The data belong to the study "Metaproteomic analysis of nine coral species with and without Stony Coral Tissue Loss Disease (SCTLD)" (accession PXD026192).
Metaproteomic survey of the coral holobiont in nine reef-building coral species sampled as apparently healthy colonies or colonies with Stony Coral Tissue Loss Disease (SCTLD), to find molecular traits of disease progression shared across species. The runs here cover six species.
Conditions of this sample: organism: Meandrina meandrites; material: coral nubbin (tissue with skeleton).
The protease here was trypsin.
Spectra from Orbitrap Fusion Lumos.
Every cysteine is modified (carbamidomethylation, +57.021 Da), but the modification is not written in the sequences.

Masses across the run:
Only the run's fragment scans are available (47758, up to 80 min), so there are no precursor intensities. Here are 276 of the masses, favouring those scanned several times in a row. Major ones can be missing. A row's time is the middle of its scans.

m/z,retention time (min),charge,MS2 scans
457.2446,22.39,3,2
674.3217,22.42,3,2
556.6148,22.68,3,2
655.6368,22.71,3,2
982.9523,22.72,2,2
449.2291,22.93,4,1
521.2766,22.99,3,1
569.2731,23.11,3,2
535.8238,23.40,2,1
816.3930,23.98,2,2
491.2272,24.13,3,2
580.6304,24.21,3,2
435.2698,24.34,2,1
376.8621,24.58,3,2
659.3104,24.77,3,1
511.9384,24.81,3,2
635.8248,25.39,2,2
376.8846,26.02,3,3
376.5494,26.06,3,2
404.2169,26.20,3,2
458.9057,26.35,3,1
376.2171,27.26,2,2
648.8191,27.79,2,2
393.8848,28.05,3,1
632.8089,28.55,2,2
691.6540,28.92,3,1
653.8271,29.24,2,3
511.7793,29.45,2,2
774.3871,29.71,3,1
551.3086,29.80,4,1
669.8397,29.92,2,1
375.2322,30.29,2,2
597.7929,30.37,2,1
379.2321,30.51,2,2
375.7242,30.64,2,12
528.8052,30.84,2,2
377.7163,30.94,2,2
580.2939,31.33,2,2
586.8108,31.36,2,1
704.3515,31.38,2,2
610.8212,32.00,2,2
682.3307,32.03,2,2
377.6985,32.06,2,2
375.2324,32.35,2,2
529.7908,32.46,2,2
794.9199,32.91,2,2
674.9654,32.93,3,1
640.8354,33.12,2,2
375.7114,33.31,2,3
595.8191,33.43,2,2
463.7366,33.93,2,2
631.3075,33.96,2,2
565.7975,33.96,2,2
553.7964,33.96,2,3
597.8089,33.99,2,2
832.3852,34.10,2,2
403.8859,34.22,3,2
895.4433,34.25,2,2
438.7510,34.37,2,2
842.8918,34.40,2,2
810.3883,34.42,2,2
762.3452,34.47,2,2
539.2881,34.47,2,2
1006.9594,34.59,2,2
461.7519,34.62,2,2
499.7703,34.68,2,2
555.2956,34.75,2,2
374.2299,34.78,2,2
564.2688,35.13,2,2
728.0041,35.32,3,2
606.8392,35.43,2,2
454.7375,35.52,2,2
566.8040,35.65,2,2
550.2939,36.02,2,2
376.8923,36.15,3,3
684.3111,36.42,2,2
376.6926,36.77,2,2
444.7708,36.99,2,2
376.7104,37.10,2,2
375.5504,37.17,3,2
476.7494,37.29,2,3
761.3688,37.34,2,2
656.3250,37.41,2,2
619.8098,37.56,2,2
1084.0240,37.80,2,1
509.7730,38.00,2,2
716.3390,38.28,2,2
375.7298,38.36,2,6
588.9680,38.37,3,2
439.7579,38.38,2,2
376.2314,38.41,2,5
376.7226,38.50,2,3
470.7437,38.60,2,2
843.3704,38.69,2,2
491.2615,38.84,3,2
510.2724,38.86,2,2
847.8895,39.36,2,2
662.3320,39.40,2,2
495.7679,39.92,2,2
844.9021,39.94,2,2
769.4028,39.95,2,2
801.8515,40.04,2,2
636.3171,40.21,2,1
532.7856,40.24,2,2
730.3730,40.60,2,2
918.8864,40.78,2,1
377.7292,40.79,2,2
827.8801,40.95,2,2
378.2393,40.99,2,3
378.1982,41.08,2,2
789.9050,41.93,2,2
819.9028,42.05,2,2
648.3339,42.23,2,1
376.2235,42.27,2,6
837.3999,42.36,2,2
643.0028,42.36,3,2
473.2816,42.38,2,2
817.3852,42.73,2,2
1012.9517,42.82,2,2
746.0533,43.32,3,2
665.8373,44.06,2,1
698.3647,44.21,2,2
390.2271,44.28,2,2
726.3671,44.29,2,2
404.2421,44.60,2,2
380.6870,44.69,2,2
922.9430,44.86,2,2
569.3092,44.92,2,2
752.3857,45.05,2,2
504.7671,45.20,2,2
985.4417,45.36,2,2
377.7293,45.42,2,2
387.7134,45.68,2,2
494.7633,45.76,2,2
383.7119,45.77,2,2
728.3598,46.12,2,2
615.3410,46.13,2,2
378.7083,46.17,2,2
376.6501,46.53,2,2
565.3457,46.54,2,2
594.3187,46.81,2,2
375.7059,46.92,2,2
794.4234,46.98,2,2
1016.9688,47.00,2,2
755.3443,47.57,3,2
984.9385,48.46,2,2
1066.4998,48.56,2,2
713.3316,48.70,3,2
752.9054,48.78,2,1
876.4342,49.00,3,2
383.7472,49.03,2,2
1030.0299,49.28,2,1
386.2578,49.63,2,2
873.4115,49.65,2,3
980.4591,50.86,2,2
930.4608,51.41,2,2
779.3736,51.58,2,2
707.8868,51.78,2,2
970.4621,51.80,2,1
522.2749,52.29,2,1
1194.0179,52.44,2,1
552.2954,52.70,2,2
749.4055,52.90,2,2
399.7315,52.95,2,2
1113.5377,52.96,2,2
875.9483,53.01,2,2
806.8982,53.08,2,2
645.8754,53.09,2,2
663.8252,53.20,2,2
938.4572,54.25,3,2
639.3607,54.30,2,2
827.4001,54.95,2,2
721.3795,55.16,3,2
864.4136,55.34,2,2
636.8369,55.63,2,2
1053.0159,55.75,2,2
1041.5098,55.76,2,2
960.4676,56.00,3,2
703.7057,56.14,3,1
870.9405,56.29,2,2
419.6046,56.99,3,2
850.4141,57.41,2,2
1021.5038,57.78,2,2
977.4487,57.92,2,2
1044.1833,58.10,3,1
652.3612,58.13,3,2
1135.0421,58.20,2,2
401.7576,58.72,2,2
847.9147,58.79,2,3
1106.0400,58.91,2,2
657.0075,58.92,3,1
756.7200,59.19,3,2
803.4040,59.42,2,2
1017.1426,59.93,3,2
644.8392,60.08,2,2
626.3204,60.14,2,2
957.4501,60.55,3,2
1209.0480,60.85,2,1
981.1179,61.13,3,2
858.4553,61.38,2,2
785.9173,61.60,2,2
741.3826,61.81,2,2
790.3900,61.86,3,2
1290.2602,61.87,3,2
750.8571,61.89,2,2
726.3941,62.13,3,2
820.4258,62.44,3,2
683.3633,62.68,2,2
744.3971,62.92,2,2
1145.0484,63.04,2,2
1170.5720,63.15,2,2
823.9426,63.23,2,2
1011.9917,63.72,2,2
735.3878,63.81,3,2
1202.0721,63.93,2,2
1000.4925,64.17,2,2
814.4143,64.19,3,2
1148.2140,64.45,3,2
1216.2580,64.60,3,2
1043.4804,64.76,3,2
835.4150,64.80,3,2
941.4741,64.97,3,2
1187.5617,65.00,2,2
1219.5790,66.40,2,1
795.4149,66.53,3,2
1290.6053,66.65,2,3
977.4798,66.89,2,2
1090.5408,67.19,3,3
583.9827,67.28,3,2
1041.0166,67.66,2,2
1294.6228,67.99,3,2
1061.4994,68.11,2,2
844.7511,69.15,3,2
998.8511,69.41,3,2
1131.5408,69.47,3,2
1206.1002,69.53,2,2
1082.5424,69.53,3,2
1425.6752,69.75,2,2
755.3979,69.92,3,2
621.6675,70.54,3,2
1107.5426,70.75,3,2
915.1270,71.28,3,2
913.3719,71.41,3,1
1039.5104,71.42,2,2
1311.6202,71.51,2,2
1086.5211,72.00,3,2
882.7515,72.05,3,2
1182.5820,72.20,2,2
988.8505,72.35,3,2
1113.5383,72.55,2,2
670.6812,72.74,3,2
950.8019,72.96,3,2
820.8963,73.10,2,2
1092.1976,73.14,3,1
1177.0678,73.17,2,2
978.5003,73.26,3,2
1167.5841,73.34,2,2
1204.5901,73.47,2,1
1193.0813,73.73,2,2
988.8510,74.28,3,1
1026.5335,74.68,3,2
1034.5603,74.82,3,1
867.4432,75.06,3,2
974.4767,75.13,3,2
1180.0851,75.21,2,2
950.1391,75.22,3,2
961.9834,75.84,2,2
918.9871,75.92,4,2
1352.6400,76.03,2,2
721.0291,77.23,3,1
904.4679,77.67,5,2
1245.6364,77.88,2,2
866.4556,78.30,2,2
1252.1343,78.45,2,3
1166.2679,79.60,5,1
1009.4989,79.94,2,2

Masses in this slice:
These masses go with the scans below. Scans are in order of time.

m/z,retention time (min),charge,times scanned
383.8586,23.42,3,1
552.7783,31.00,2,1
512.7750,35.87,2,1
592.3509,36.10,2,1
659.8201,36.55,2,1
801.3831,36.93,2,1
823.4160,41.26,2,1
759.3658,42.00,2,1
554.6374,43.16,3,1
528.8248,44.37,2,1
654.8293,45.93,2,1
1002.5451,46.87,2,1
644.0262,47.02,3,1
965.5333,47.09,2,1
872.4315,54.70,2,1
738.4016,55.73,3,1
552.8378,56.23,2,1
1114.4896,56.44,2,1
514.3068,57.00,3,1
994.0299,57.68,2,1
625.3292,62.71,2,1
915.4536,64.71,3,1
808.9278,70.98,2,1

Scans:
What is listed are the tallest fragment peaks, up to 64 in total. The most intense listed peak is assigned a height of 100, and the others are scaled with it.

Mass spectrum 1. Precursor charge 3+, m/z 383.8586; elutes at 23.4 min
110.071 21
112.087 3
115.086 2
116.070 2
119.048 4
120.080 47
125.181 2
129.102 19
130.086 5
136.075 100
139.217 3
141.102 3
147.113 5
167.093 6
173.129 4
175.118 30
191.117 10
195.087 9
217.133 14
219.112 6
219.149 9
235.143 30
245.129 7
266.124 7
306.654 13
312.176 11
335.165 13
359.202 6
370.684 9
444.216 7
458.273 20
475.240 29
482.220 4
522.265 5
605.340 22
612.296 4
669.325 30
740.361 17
Peak labels: 110.07 is immonium H; 112.09 is immonium R-NH3; 120.08 is immonium F; 136.08 is immonium Y; 167.09 is int GH-CO; 175.12 is y1; 191.12 is int FA-CO; 195.09 is int GH; 219.11 is int FA; 235.14 is a2; 245.13 is b2-H2O; 266.12 is int AGH; 306.65 is y4²⁺; 312.18 is y2; 335.17 is y5²⁺; 370.68 is y6²⁺; 444.22 is y7²⁺; 475.24 is y3; 612.30 is y4; 669.33 is y5; 740.36 is y6
Match: YVFAGHYHR
Confidence: 0.99

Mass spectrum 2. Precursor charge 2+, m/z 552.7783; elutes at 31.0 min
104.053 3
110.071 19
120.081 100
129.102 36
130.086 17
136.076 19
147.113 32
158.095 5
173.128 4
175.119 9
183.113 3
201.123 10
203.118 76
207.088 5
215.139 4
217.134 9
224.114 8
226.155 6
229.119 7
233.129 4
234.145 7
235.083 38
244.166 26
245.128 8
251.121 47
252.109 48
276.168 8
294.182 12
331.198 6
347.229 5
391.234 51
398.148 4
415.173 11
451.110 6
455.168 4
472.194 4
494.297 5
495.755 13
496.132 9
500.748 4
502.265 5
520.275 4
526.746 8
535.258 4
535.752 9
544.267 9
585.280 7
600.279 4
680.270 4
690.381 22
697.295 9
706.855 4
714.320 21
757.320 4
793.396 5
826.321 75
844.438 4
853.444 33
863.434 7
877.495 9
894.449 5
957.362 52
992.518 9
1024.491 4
Peak labels: 110.07 is immonium H; 120.08 is immonium F; 129.10 is y1-H2O; 130.09 is y1-NH3; 136.08 is immonium Y; 147.11 is y1; 217.13 is int PF-CO; 224.11 is a2; 235.08 is b2-NH3; 245.13 is int PF; 252.11 is b2; 294.18 is y2; 391.23 is y3; 398.15 is b3-NH3; 415.17 is b3; 455.17 is b4-NH3; 472.19 is b4; 495.76 is y8²⁺; 502.27 is y4-H2O; 520.28 is y4; 544.27 is p-NH3²⁺; 585.28 is b5; 690.38 is y6; 697.30 is b6-NH3; 714.32 is b6; 853.44 is y7
Match: NHYGLEPFK
Confidence: 0.99

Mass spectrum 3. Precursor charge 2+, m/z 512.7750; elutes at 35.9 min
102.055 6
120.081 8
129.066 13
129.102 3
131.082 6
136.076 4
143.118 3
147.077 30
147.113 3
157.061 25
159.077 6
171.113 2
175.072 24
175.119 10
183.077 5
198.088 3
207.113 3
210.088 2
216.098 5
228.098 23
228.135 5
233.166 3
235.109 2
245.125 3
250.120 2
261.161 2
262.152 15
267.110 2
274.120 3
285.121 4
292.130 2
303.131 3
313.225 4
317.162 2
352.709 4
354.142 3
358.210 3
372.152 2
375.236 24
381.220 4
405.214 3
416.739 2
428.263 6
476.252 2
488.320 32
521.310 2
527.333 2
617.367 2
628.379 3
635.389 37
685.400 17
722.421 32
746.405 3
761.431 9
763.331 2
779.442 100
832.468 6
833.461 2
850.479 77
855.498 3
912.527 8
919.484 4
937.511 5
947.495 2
Peak labels: 120.08 is immonium F; 175.12 is y1; 245.13 is y2-NH3; 262.15 is y2; 274.12 is b2; 358.21 is y3-NH3; 375.24 is y3; 488.32 is y4
Match: LCFDLLSR isolated at M+1
Confidence: 0.40
Other candidates: none of these [0.60]

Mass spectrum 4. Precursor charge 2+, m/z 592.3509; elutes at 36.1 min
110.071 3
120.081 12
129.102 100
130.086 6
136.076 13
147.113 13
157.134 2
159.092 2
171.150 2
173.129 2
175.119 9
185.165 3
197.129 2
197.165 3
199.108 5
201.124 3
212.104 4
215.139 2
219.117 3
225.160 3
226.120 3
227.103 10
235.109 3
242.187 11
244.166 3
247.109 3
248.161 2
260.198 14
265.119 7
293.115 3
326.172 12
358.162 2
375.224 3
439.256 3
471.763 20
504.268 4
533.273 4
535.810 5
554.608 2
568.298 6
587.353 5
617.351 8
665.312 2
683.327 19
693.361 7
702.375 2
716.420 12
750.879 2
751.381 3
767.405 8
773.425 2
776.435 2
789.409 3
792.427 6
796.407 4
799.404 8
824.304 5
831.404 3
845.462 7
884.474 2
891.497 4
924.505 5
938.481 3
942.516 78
Peak labels: 129.10 is y1-H2O; 130.09 is y1-NH3; 147.11 is y1; 225.16 is b2-NH3; 242.19 is b2; 260.20 is y2; 326.17 is int PEV; 358.16 is int LED; 375.22 is y3; 439.26 is int PEVL; 471.76 is y8²⁺; 504.27 is y4; 535.81 is y9²⁺; 568.30 is int PEVLE; 617.35 is y5; 683.33 is int PEVLED; 716.42 is y6; 845.46 is y7; 924.51 is b8; 942.52 is y8
Match: LKPEVLEDLK
Confidence: 0.99

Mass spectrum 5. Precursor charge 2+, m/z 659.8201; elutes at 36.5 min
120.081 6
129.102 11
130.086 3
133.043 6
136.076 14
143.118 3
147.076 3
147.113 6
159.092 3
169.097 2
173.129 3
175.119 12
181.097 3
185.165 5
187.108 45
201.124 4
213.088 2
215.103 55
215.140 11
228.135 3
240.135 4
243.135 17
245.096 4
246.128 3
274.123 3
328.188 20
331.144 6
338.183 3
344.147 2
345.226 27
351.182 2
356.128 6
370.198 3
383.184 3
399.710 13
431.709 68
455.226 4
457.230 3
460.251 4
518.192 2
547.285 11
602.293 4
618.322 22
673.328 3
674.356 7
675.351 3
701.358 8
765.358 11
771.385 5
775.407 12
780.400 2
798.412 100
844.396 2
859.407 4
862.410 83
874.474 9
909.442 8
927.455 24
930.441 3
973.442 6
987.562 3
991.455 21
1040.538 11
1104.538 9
Peak labels: 175.12 is y1; 187.11 is a2; 215.10 is b2; 215.14 is int IE-CO; 243.14 is int IE; 245.10 is int PM[+15.9949]; 328.19 is b3; 345.23 is y3; 351.18 is y7-CH4SO²⁺; 383.18 is y7²⁺; 399.71 is y8-CH4SO²⁺; 431.71 is y8²⁺; 457.23 is b4; 460.25 is y4; 518.19 is int PM[+15.9949]ASD; 547.29 is y5; 618.32 is y6; 701.36 is y7-CH4SO; 765.36 is y7; 798.41 is y8-CH4SO; 844.40 is y8-H2O; 862.41 is y8; 927.46 is y9-CH4SO; 973.44 is y9-H2O; 991.46 is y9; 1040.54 is y10-CH4SO; 1104.54 is y10
Match: DVIEPM[+15.9949]ASDGLR
Confidence: 0.99

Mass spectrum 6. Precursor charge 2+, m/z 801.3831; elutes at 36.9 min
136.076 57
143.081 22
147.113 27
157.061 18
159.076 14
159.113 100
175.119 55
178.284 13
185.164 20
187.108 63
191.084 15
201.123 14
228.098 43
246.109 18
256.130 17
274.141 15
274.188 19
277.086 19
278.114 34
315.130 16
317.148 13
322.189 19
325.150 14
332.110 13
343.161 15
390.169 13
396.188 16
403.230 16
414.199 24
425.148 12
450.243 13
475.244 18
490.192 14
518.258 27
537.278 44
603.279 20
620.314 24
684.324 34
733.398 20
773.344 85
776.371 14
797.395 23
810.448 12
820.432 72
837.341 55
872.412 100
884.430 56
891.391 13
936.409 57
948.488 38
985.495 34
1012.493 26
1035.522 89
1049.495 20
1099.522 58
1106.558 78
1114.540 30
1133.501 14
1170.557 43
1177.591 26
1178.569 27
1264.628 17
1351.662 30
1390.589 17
Peak labels: 159.11 is a2; 175.12 is y1; 187.11 is b2; 228.10 is int SSA-H2O; 246.11 is int SSA; 256.13 is b3-H2O; 274.14 is b3; 317.15 is int SSAA; 322.19 is y2; 343.16 is b4-H2O; 414.20 is b5-H2O; 450.24 is y3; 537.28 is y4; 620.31 is y5-CH4SO; 733.40 is y6-CH4SO; 797.40 is y6; 820.43 is y7-CH4SO; 884.43 is y7; 948.49 is y8-CH4SO; 1012.49 is y8; 1035.52 is y9-CH4SO; 1099.52 is y9; 1106.56 is y10-CH4SO; 1170.56 is y10; 1177.59 is y11-CH4SO; 1264.63 is y12-CH4SO; 1351.66 is y13-CH4SO
Match: SVSSAASQSLM[+15.9949]SQFR
Confidence: 0.99

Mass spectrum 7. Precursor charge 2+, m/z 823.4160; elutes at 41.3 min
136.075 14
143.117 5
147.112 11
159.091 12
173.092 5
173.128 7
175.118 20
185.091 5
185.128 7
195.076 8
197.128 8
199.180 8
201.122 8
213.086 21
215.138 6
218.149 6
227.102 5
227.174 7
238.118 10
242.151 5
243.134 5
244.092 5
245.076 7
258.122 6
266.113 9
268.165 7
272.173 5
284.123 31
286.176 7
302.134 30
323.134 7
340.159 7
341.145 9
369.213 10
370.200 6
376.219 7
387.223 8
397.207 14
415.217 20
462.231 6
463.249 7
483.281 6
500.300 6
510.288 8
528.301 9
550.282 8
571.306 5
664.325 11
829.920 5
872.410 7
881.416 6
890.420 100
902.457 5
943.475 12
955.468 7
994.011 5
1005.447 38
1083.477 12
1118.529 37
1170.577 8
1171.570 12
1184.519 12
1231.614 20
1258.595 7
Peak labels: none
Match: no confident match

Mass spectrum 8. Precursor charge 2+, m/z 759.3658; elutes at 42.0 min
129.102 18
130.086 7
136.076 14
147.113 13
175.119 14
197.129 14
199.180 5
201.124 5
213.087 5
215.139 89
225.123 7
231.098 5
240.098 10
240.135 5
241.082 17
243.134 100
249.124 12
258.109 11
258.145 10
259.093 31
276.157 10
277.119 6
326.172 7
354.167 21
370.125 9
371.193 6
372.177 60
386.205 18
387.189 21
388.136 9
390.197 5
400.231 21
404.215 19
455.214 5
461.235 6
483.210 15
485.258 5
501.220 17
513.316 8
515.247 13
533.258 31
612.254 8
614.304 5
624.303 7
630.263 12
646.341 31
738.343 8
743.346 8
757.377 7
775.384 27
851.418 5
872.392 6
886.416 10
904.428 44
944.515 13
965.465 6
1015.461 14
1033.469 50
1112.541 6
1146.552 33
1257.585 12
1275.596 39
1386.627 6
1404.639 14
Peak labels: 129.10 is y1-H2O; 130.09 is y1-NH3; 136.08 is immonium Y; 147.11 is y1; 249.12 is a2; 258.15 is y2-H2O; 276.16 is y2; 277.12 is b2; 390.20 is y3; 461.24 is y4; 624.30 is y5; 738.34 is y6; 851.42 is y7; 965.47 is y8; 1112.54 is y9
Match: FEQFNINYANEK isolated at M+1
Confidence: 0.90

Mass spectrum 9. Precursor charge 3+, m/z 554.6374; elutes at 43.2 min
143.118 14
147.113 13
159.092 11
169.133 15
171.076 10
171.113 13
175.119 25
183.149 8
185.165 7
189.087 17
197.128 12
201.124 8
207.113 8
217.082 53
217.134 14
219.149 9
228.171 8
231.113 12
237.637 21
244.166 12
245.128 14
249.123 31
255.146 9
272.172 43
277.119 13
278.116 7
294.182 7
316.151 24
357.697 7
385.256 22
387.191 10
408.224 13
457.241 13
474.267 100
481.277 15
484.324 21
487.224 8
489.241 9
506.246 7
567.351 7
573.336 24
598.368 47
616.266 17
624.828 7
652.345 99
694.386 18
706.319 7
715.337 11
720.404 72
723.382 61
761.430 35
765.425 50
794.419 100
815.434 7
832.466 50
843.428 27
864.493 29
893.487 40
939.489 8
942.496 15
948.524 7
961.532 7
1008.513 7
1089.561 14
Peak labels: 175.12 is y1; 228.17 is b2; 237.64 is y4²⁺; 357.70 is b6²⁺; 457.24 is y4-NH3; 474.27 is y4; 487.22 is int PELM[+15.9949]; 489.24 is int LM[+15.9949]EV; 567.35 is b5; 573.34 is y5; 616.27 is int PELM[+15.9949]E; 715.34 is int PELM[+15.9949]EV; 720.40 is y6; 815.43 is a7; 843.43 is b7; 942.50 is b8; 1089.56 is b9
Match: KVPELM[+15.9949]EVFVPTTR
Confidence: 0.99

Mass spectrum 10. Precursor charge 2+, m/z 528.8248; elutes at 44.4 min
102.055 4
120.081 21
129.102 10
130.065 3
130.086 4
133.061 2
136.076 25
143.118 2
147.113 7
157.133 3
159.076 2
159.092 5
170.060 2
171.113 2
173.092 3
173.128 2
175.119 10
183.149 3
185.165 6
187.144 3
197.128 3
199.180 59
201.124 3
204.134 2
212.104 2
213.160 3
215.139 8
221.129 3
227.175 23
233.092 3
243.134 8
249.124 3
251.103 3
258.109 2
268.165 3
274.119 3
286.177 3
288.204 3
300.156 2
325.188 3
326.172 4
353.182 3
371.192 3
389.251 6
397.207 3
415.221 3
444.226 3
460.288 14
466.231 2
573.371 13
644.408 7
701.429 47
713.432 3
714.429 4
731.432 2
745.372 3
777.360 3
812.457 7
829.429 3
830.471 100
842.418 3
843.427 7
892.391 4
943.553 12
Peak labels: 102.06 is immonium E; 173.09 is int AT; 175.12 is y1; 187.14 is int TI-CO; 197.13 is int TI-H2O; 199.18 is a2; 215.14 is int TI; 227.18 is b2; 243.13 is int LE; 258.11 is int EGA; 268.17 is int LAT-H2O; 286.18 is int LAT; 288.20 is y2; 300.16 is int LEG; 371.19 is int LEGA; 389.25 is y3; 460.29 is y4; 573.37 is y5; 644.41 is y6; 701.43 is y7; 812.46 is y8-H2O; 830.47 is y8; 943.55 is y9
Match: LLEGALATIR
Confidence: 0.99

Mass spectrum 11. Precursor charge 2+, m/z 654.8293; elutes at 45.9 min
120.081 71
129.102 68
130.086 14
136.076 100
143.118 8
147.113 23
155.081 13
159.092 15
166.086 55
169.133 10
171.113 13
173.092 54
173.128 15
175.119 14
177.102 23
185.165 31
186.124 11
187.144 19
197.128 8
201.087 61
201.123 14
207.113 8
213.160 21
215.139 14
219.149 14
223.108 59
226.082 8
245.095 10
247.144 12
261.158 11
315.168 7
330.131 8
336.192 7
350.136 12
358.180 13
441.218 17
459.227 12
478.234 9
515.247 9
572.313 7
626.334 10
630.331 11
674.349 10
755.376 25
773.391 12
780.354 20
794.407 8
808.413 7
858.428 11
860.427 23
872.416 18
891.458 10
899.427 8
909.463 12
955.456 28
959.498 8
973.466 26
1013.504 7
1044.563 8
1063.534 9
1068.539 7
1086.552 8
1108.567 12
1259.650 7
Peak labels: 120.08 is immonium F; 166.09 is y1; 173.09 is a2; 201.09 is b2; 223.11 is y2; 315.17 is int EGK; 330.13 is b3; 336.19 is y3; 358.18 is int PM[+15.9949]L; 459.23 is int PM[+15.9949]LT; 478.23 is b9-H2O²⁺; 515.25 is b5; 572.31 is int PM[+15.9949]LTI; 794.41 is y7; 872.42 is b8; 909.46 is b9-CH4SO; 955.46 is b9-H2O; 973.47 is b9; 1068.54 is b10-H2O; 1086.55 is b10; 1108.57 is y10
Match: AEEGKPM[+15.9949]LTIGF
Confidence: 0.98

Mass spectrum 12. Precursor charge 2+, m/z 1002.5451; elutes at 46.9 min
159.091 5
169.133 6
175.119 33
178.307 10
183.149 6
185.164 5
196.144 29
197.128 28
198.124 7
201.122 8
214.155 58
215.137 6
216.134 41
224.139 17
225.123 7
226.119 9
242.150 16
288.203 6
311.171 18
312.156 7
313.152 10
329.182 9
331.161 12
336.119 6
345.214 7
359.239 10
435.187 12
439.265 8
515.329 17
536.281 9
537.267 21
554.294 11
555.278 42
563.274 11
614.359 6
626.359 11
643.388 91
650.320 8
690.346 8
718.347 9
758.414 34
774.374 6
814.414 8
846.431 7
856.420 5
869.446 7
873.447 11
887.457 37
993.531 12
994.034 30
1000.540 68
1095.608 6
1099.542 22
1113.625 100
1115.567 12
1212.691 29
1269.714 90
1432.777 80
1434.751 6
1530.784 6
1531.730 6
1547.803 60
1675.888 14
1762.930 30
Peak labels: 175.12 is y1; 198.12 is int SK-H2O; 201.12 is int IS; 214.16 is a2; 216.13 is int SK; 224.14 is b2-H2O; 225.12 is b2-NH3; 242.15 is b2; 288.20 is y2; 311.17 is b3-H2O; 312.16 is b3-NH3; 313.15 is int SKD-H2O; 329.18 is b3; 331.16 is int SKD; 336.12 is int DYG; 359.24 is y3; 435.19 is int DYGV; 439.27 is b4-H2O; 515.33 is y5; 554.29 is b5-H2O; 555.28 is b5-NH3; 626.36 is y6-NH3; 643.39 is y6; 718.35 is b6-NH3; 758.41 is y7; 774.37 is b7-H2O; 814.41 is b15-H2O²⁺; 869.45 is y8-H2O; 873.45 is b8-H2O; 887.46 is y8; 993.53 is p-H2O²⁺; 994.03 is p-NH3²⁺; 1000.54 is y9; 1095.61 is y10-H2O; 1113.63 is y10; 1212.69 is y11; 1269.71 is y12; 1432.78 is y13; 1530.78 is y14-NH3; 1547.80 is y14; 1675.89 is y15; 1762.93 is y16
Match: QISKDYGVLLEDQGVALR
Confidence: 0.99

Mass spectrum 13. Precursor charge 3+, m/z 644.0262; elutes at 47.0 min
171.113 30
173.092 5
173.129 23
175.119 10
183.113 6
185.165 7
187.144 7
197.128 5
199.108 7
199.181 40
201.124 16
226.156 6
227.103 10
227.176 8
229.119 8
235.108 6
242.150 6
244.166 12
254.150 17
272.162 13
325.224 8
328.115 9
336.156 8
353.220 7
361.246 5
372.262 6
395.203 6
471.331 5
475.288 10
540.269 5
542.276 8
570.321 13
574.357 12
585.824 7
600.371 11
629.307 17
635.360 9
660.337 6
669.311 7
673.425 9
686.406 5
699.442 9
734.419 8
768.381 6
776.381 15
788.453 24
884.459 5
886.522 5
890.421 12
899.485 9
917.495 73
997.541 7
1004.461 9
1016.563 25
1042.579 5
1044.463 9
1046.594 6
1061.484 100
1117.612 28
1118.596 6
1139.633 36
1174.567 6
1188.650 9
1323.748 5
Peak labels: 171.11 is b2; 226.16 is y2-H2O; 242.15 is b3; 244.17 is y2; 372.26 is y3; 471.33 is y4; 570.32 is y10²⁺; 600.37 is y5; 660.34 is b7-H2O; 699.44 is y6; 1042.58 is y9; 1139.63 is y10; 1323.75 is y12
Match: IGATTYALPDDLVEVKPK
Confidence: 0.99
Probably co-isolated: LIGNNFSFGYR, 2+, precursor 644.33. Ions: 175.12 is y1; 227.18 is b2; 395.20 is y3; 542.28 is y4; 629.31 is y5; 890.42 is y7; 1004.46 is y8; 1061.48 is y9; 1174.57 is y10

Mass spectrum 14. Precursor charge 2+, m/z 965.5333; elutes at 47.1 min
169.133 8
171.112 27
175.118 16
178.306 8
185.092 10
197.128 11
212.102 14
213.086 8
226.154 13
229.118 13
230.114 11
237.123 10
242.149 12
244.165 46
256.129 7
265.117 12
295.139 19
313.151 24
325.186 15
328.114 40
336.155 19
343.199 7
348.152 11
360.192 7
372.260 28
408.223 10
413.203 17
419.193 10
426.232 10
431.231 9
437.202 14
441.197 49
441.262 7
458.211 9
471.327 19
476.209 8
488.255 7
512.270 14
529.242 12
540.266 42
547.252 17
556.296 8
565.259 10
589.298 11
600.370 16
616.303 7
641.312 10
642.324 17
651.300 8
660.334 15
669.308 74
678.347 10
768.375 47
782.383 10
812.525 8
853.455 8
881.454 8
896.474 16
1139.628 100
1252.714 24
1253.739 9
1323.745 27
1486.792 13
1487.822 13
Same neutral mass as scan 13, at another charge and at about the same time. The peaks in common include scan 13's b2, b3, y2, y3, y4, y5, y10 and y12.
Peak labels: 171.11 is b2; 212.10 is int GAT-H2O; 226.15 is y2-H2O; 230.11 is int GAT; 242.15 is b3; 244.17 is y2; 325.19 is b4-H2O; 328.11 is int PDD; 336.16 is int TYA; 343.20 is b4; 372.26 is y3; 426.23 is b5-H2O; 437.20 is int ATTY; 441.20 is int LPDD; 471.33 is y4; 540.27 is int PDDLV; 589.30 is b6-H2O; 600.37 is y5; 660.33 is b7-H2O; 669.31 is int PDDLVE; 678.35 is b7; 812.53 is y7; 1139.63 is y10; 1252.71 is y11; 1323.75 is y12
Match: IGATTYALPDDLVEVKPK
Confidence: 0.99

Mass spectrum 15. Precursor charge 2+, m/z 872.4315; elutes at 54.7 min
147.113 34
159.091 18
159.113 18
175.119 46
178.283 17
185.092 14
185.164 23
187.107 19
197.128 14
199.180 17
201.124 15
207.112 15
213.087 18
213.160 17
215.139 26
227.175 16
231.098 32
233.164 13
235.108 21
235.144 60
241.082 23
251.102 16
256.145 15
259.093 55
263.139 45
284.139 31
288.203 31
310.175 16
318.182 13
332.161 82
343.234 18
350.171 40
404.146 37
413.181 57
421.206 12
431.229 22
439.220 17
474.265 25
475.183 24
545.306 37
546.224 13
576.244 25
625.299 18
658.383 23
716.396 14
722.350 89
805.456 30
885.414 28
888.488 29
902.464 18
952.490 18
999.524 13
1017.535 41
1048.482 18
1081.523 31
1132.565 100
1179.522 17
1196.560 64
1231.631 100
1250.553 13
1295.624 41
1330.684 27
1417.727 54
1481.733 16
Peak labels: 175.12 is y1; 235.14 is a2; 263.14 is b2; 288.20 is y2; 332.16 is b3-H2O; 350.17 is b3; 431.23 is b4-H2O; 474.27 is y4; 545.31 is y5; 658.38 is y6; 805.46 is y7; 888.49 is y8-CH4SO; 952.49 is y8; 1017.54 is y9-CH4SO; 1081.52 is y9; 1132.57 is y10-CH4SO; 1179.52 is y10-NH3; 1196.56 is y10; 1231.63 is y11-CH4SO; 1295.62 is y11; 1417.73 is y13-CH4SO; 1481.73 is y13
Match: VYSVVDEM[+15.9949]FLAGEIR
Confidence: 0.99

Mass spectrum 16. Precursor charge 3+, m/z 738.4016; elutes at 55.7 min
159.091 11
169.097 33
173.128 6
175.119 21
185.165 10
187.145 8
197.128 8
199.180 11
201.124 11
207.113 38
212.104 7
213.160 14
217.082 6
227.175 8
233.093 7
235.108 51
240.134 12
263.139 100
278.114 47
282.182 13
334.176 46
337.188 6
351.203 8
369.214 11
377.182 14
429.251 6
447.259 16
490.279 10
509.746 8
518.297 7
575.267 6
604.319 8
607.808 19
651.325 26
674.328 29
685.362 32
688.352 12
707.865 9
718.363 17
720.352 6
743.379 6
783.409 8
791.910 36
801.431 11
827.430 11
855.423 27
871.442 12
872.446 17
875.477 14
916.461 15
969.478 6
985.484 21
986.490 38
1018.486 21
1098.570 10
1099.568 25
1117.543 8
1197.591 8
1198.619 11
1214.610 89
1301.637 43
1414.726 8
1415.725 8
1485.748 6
Peak labels: 169.10 is int AP; 173.13 is int IS-CO; 175.12 is y1; 185.17 is int VL-CO; 197.13 is int PV; 199.18 is int LL-CO; 201.12 is int IS; 207.11 is a2; 212.10 is int NP; 213.16 is int VL; 227.18 is int LL; 235.11 is b2; 240.13 is int APA; 263.14 is int VY; 282.18 is int LAP; 334.18 is b3; 369.21 is int PAIS; 429.25 is b4-H2O; 447.26 is b4; 490.28 is y4; 509.75 is y8²⁺; 604.32 is y5; 607.81 is y10²⁺; 651.33 is y11²⁺; 707.87 is y12²⁺; 718.36 is y6; 743.38 is y13²⁺; 791.91 is y14²⁺; 827.43 is y15²⁺; 855.42 is y7; 1018.49 is y8; 1117.54 is y9; 1197.59 is y10-NH3; 1214.61 is y10; 1301.64 is y11; 1414.73 is y12; 1415.73 is y12+i; 1485.75 is y13
Match: SFVLLAPAISPVYHNNPAFR
Confidence: 0.99

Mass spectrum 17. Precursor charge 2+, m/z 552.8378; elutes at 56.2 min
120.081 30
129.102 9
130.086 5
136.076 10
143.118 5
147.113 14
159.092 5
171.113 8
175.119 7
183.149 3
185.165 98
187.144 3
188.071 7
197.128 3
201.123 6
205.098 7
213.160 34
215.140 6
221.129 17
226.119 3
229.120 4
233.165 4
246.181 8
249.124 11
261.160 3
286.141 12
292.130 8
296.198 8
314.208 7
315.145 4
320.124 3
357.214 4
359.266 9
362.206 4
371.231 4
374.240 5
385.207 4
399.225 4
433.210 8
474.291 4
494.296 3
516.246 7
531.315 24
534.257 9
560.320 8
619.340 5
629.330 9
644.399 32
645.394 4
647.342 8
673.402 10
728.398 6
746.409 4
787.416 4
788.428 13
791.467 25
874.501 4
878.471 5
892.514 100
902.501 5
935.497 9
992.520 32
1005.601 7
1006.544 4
Peak labels: 120.08 is immonium F; 129.10 is y1-H2O; 130.09 is y1-NH3; 143.12 is int LG-CO; 147.11 is y1; 171.11 is int LG; 185.17 is a2; 187.14 is int IT-CO; 197.13 is int IT-H2O; 201.12 is int DL-CO; 213.16 is b2; 215.14 is int IT; 221.13 is int TF-CO; 229.12 is int DL; 233.17 is int FL-CO; 246.18 is y2; 249.12 is int TF; 261.16 is int FL; 286.14 is int LGD; 296.20 is b3-H2O; 314.21 is b3; 359.27 is y3; 362.21 is int ITF; 385.21 is int GDLV; 399.23 is int LGDL; 433.21 is int FLGD; 474.29 is y4; 494.30 is y9-H2O²⁺; 531.32 is y5; 644.40 is y6; 728.40 is b7-H2O; 746.41 is b7; 791.47 is y7; 874.50 is y8-H2O; 892.51 is y8; 1005.60 is y9
Match: VITFLGDLVK
Confidence: 0.99

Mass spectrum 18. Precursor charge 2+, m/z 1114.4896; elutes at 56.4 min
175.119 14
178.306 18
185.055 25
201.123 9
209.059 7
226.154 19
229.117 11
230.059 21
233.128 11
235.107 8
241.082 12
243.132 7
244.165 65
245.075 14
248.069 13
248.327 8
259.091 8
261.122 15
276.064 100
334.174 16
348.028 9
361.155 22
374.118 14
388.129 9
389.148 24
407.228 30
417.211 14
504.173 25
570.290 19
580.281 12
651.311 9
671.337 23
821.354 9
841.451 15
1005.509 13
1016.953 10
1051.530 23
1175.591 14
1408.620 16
Peak labels: 201.12 is int VT; 226.15 is y2-H2O; 229.12 is int DI; 233.13 is int YP-CO; 235.11 is int YA; 241.08 is int EE-H2O; 244.17 is y2; 245.08 is int DE; 248.07 is a2; 259.09 is int EE; 261.12 is int YP; 276.06 is b2; 334.17 is int YGI; 361.16 is a3; 374.12 is int DEE; 389.15 is b3; 407.23 is y3; 504.17 is b4; 570.29 is y4; 671.34 is y5; 841.45 is y7
Match: CDIDEEEYGIYAVTYYPK
Confidence: 0.90

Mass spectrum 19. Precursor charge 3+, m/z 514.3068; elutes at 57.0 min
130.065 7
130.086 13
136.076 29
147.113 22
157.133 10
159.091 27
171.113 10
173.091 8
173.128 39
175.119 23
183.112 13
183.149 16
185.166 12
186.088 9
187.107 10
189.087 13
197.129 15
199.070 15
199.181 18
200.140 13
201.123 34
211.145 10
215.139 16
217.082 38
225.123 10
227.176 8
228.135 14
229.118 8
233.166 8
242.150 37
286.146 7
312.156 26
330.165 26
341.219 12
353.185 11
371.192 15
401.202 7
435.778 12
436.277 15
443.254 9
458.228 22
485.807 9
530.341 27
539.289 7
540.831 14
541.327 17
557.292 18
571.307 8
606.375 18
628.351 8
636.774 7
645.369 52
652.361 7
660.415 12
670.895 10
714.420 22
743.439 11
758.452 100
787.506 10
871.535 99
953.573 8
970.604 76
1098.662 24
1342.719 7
Peak labels: none
Match: unidentified

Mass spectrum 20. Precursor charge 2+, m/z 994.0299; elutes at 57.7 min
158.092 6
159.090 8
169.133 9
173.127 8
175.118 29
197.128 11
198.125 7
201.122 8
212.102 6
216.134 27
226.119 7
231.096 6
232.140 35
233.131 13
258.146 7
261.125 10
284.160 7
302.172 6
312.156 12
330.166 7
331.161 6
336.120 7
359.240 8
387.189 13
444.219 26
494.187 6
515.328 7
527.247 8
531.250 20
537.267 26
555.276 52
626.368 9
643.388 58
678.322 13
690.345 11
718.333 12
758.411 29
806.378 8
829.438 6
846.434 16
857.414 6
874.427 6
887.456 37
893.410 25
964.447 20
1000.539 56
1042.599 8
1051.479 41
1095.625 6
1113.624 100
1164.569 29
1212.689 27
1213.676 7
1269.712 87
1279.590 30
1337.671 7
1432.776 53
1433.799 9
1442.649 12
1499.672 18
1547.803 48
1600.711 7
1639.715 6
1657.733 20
Relative to scan 12, this peptide measures about 17.03 Da lighter. Recurring here: scan 12's y7, y8, y9, y10, y11, y12, y13 and y14. Moved by the same mass: that scan's b3 to 312.16.
Peak labels: 158.09 is y1-NH3; 173.13 is int IS-CO; 175.12 is y1; 197.13 is a2; 198.13 is int SK-H2O; 201.12 is int IS; 216.13 is int SK; 284.16 is a3; 312.16 is b3; 331.16 is int SKD; 336.12 is int DYG; 359.24 is y3; 515.33 is y5; 537.27 is b5-H2O; 555.28 is b5; 643.39 is y6; 690.35 is a6; 718.33 is b6; 758.41 is y7; 846.43 is a8; 874.43 is b8; 887.46 is y8; 1000.54 is y9; 1113.62 is y10; 1212.69 is y11; 1269.71 is y12; 1432.78 is y13; 1547.80 is y14
Match: [-17.0265]-QISKDYGVLLEDQGVALR
Confidence: 0.99

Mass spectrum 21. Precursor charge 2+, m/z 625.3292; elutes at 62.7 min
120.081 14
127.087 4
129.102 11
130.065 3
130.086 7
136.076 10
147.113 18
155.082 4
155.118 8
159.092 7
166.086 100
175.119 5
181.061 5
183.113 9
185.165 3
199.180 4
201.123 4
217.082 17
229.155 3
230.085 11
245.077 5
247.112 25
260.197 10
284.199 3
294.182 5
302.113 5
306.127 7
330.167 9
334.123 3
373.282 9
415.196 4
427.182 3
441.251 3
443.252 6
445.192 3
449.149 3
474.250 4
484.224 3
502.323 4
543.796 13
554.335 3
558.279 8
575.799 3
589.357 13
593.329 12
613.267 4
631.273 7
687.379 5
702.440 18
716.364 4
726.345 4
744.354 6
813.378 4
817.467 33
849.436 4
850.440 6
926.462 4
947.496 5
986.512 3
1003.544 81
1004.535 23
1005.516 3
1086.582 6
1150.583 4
Peak labels: 129.10 is y1-H2O; 130.09 is y1-NH3; 147.11 is y1; 159.09 is immonium W; 183.11 is b2-CH4SO; 247.11 is b2; 260.20 is y2; 330.17 is int LSE; 373.28 is y3; 415.20 is int WDL; 443.25 is int LSEL; 445.19 is int DLSE; 449.15 is int M[+15.9949]WD; 484.22 is b4-CH4SO; 502.32 is y4; 543.80 is y9-CH4SO²⁺; 575.80 is y9²⁺; 589.36 is y5; 593.33 is p-CH4SO²⁺; 702.44 is y6; 813.38 is b7-CH4SO; 817.47 is y7; 926.46 is b8-CH4SO; 986.51 is y8-NH3; 1003.54 is y8; 1086.58 is y9-CH4SO; 1150.58 is y9
Match: VM[+15.9949]WDLSELLK
Confidence: 0.99

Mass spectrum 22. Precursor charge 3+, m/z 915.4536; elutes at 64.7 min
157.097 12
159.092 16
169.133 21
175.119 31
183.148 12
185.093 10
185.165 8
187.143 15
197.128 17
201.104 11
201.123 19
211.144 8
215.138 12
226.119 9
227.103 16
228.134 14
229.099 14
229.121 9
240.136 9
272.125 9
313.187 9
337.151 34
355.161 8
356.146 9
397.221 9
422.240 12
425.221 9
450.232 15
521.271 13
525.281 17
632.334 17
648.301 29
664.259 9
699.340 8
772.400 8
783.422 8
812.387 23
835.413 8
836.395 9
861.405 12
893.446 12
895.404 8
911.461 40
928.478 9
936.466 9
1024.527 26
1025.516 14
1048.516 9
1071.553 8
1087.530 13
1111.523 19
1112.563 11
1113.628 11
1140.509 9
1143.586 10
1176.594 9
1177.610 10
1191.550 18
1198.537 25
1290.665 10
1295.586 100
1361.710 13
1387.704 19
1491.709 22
Peak labels: 159.09 is immonium W; 175.12 is y1; 183.15 is a2; 211.14 is b2; 272.13 is int PSS; 397.22 is b3; 525.28 is b4; 632.33 is y5; 648.30 is y11²⁺; 664.26 is int PSSYND; 861.41 is y7; 1198.54 is y10; 1295.59 is y11; 1491.71 is y13
Match: PLWQTGNVIPM[+15.9949]PVPSSYNDITQDR
Confidence: 0.90

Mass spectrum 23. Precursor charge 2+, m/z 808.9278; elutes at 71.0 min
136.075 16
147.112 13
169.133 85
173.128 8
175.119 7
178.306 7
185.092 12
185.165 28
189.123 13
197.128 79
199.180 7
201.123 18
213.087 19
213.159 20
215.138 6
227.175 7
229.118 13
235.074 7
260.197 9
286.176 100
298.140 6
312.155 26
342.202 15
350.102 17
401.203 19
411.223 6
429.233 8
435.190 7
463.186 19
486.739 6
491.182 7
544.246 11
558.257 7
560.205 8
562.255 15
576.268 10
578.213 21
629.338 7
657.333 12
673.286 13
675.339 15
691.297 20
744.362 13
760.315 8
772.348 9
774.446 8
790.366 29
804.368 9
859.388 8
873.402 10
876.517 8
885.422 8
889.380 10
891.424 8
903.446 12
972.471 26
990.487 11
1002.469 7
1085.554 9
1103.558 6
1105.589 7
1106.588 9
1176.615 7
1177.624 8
Peak labels: 185.17 is a2; 189.12 is y2; 213.16 is b2; 286.18 is y3; 312.16 is int DPV; 342.20 is int IDL; 350.10 is int SM[+15.9949]D; 401.20 is y4; 429.23 is int IDLS; 463.19 is int LSM[+15.9949]D; 491.18 is int M[+15.9949]DID; 544.25 is b5-H2O; 562.26 is b5; 657.33 is b6-H2O; 675.34 is b6; 772.35 is b7-H2O; 790.37 is b7; 903.45 is b8; 972.47 is b9-H2O; 990.49 is b9; 1085.55 is b10-H2O; 1103.56 is b10
Match: VLSM[+15.9949]DIDLSLLDPVA
Confidence: 0.99

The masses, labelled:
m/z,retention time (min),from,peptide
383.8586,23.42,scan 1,YVFAGHYHR
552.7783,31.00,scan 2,NHYGLEPFK
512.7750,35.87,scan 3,LCFDLLSR isolated at M+1 (only a guess)
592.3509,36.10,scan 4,LKPEVLEDLK
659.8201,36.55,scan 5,DVIEPM[+15.9949]ASDGLR
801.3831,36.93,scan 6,SVSSAASQSLM[+15.9949]SQFR
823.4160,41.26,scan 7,unassigned
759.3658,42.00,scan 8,FEQFNINYANEK isolated at M+1
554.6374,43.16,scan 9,KVPELM[+15.9949]EVFVPTTR
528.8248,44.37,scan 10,LLEGALATIR
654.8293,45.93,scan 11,AEEGKPM[+15.9949]LTIGF
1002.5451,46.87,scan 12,QISKDYGVLLEDQGVALR
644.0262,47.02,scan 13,IGATTYALPDDLVEVKPK
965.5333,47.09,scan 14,IGATTYALPDDLVEVKPK
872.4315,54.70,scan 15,VYSVVDEM[+15.9949]FLAGEIR
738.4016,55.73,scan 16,SFVLLAPAISPVYHNNPAFR
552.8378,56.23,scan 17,VITFLGDLVK
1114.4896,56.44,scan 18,CDIDEEEYGIYAVTYYPK
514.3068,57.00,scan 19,unassigned
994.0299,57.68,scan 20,[-17.0265]-QISKDYGVLLEDQGVALR
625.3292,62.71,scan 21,VM[+15.9949]WDLSELLK
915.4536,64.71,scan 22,PLWQTGNVIPM[+15.9949]PVPSSYNDITQDR
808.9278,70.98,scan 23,VLSM[+15.9949]DIDLSLLDPVA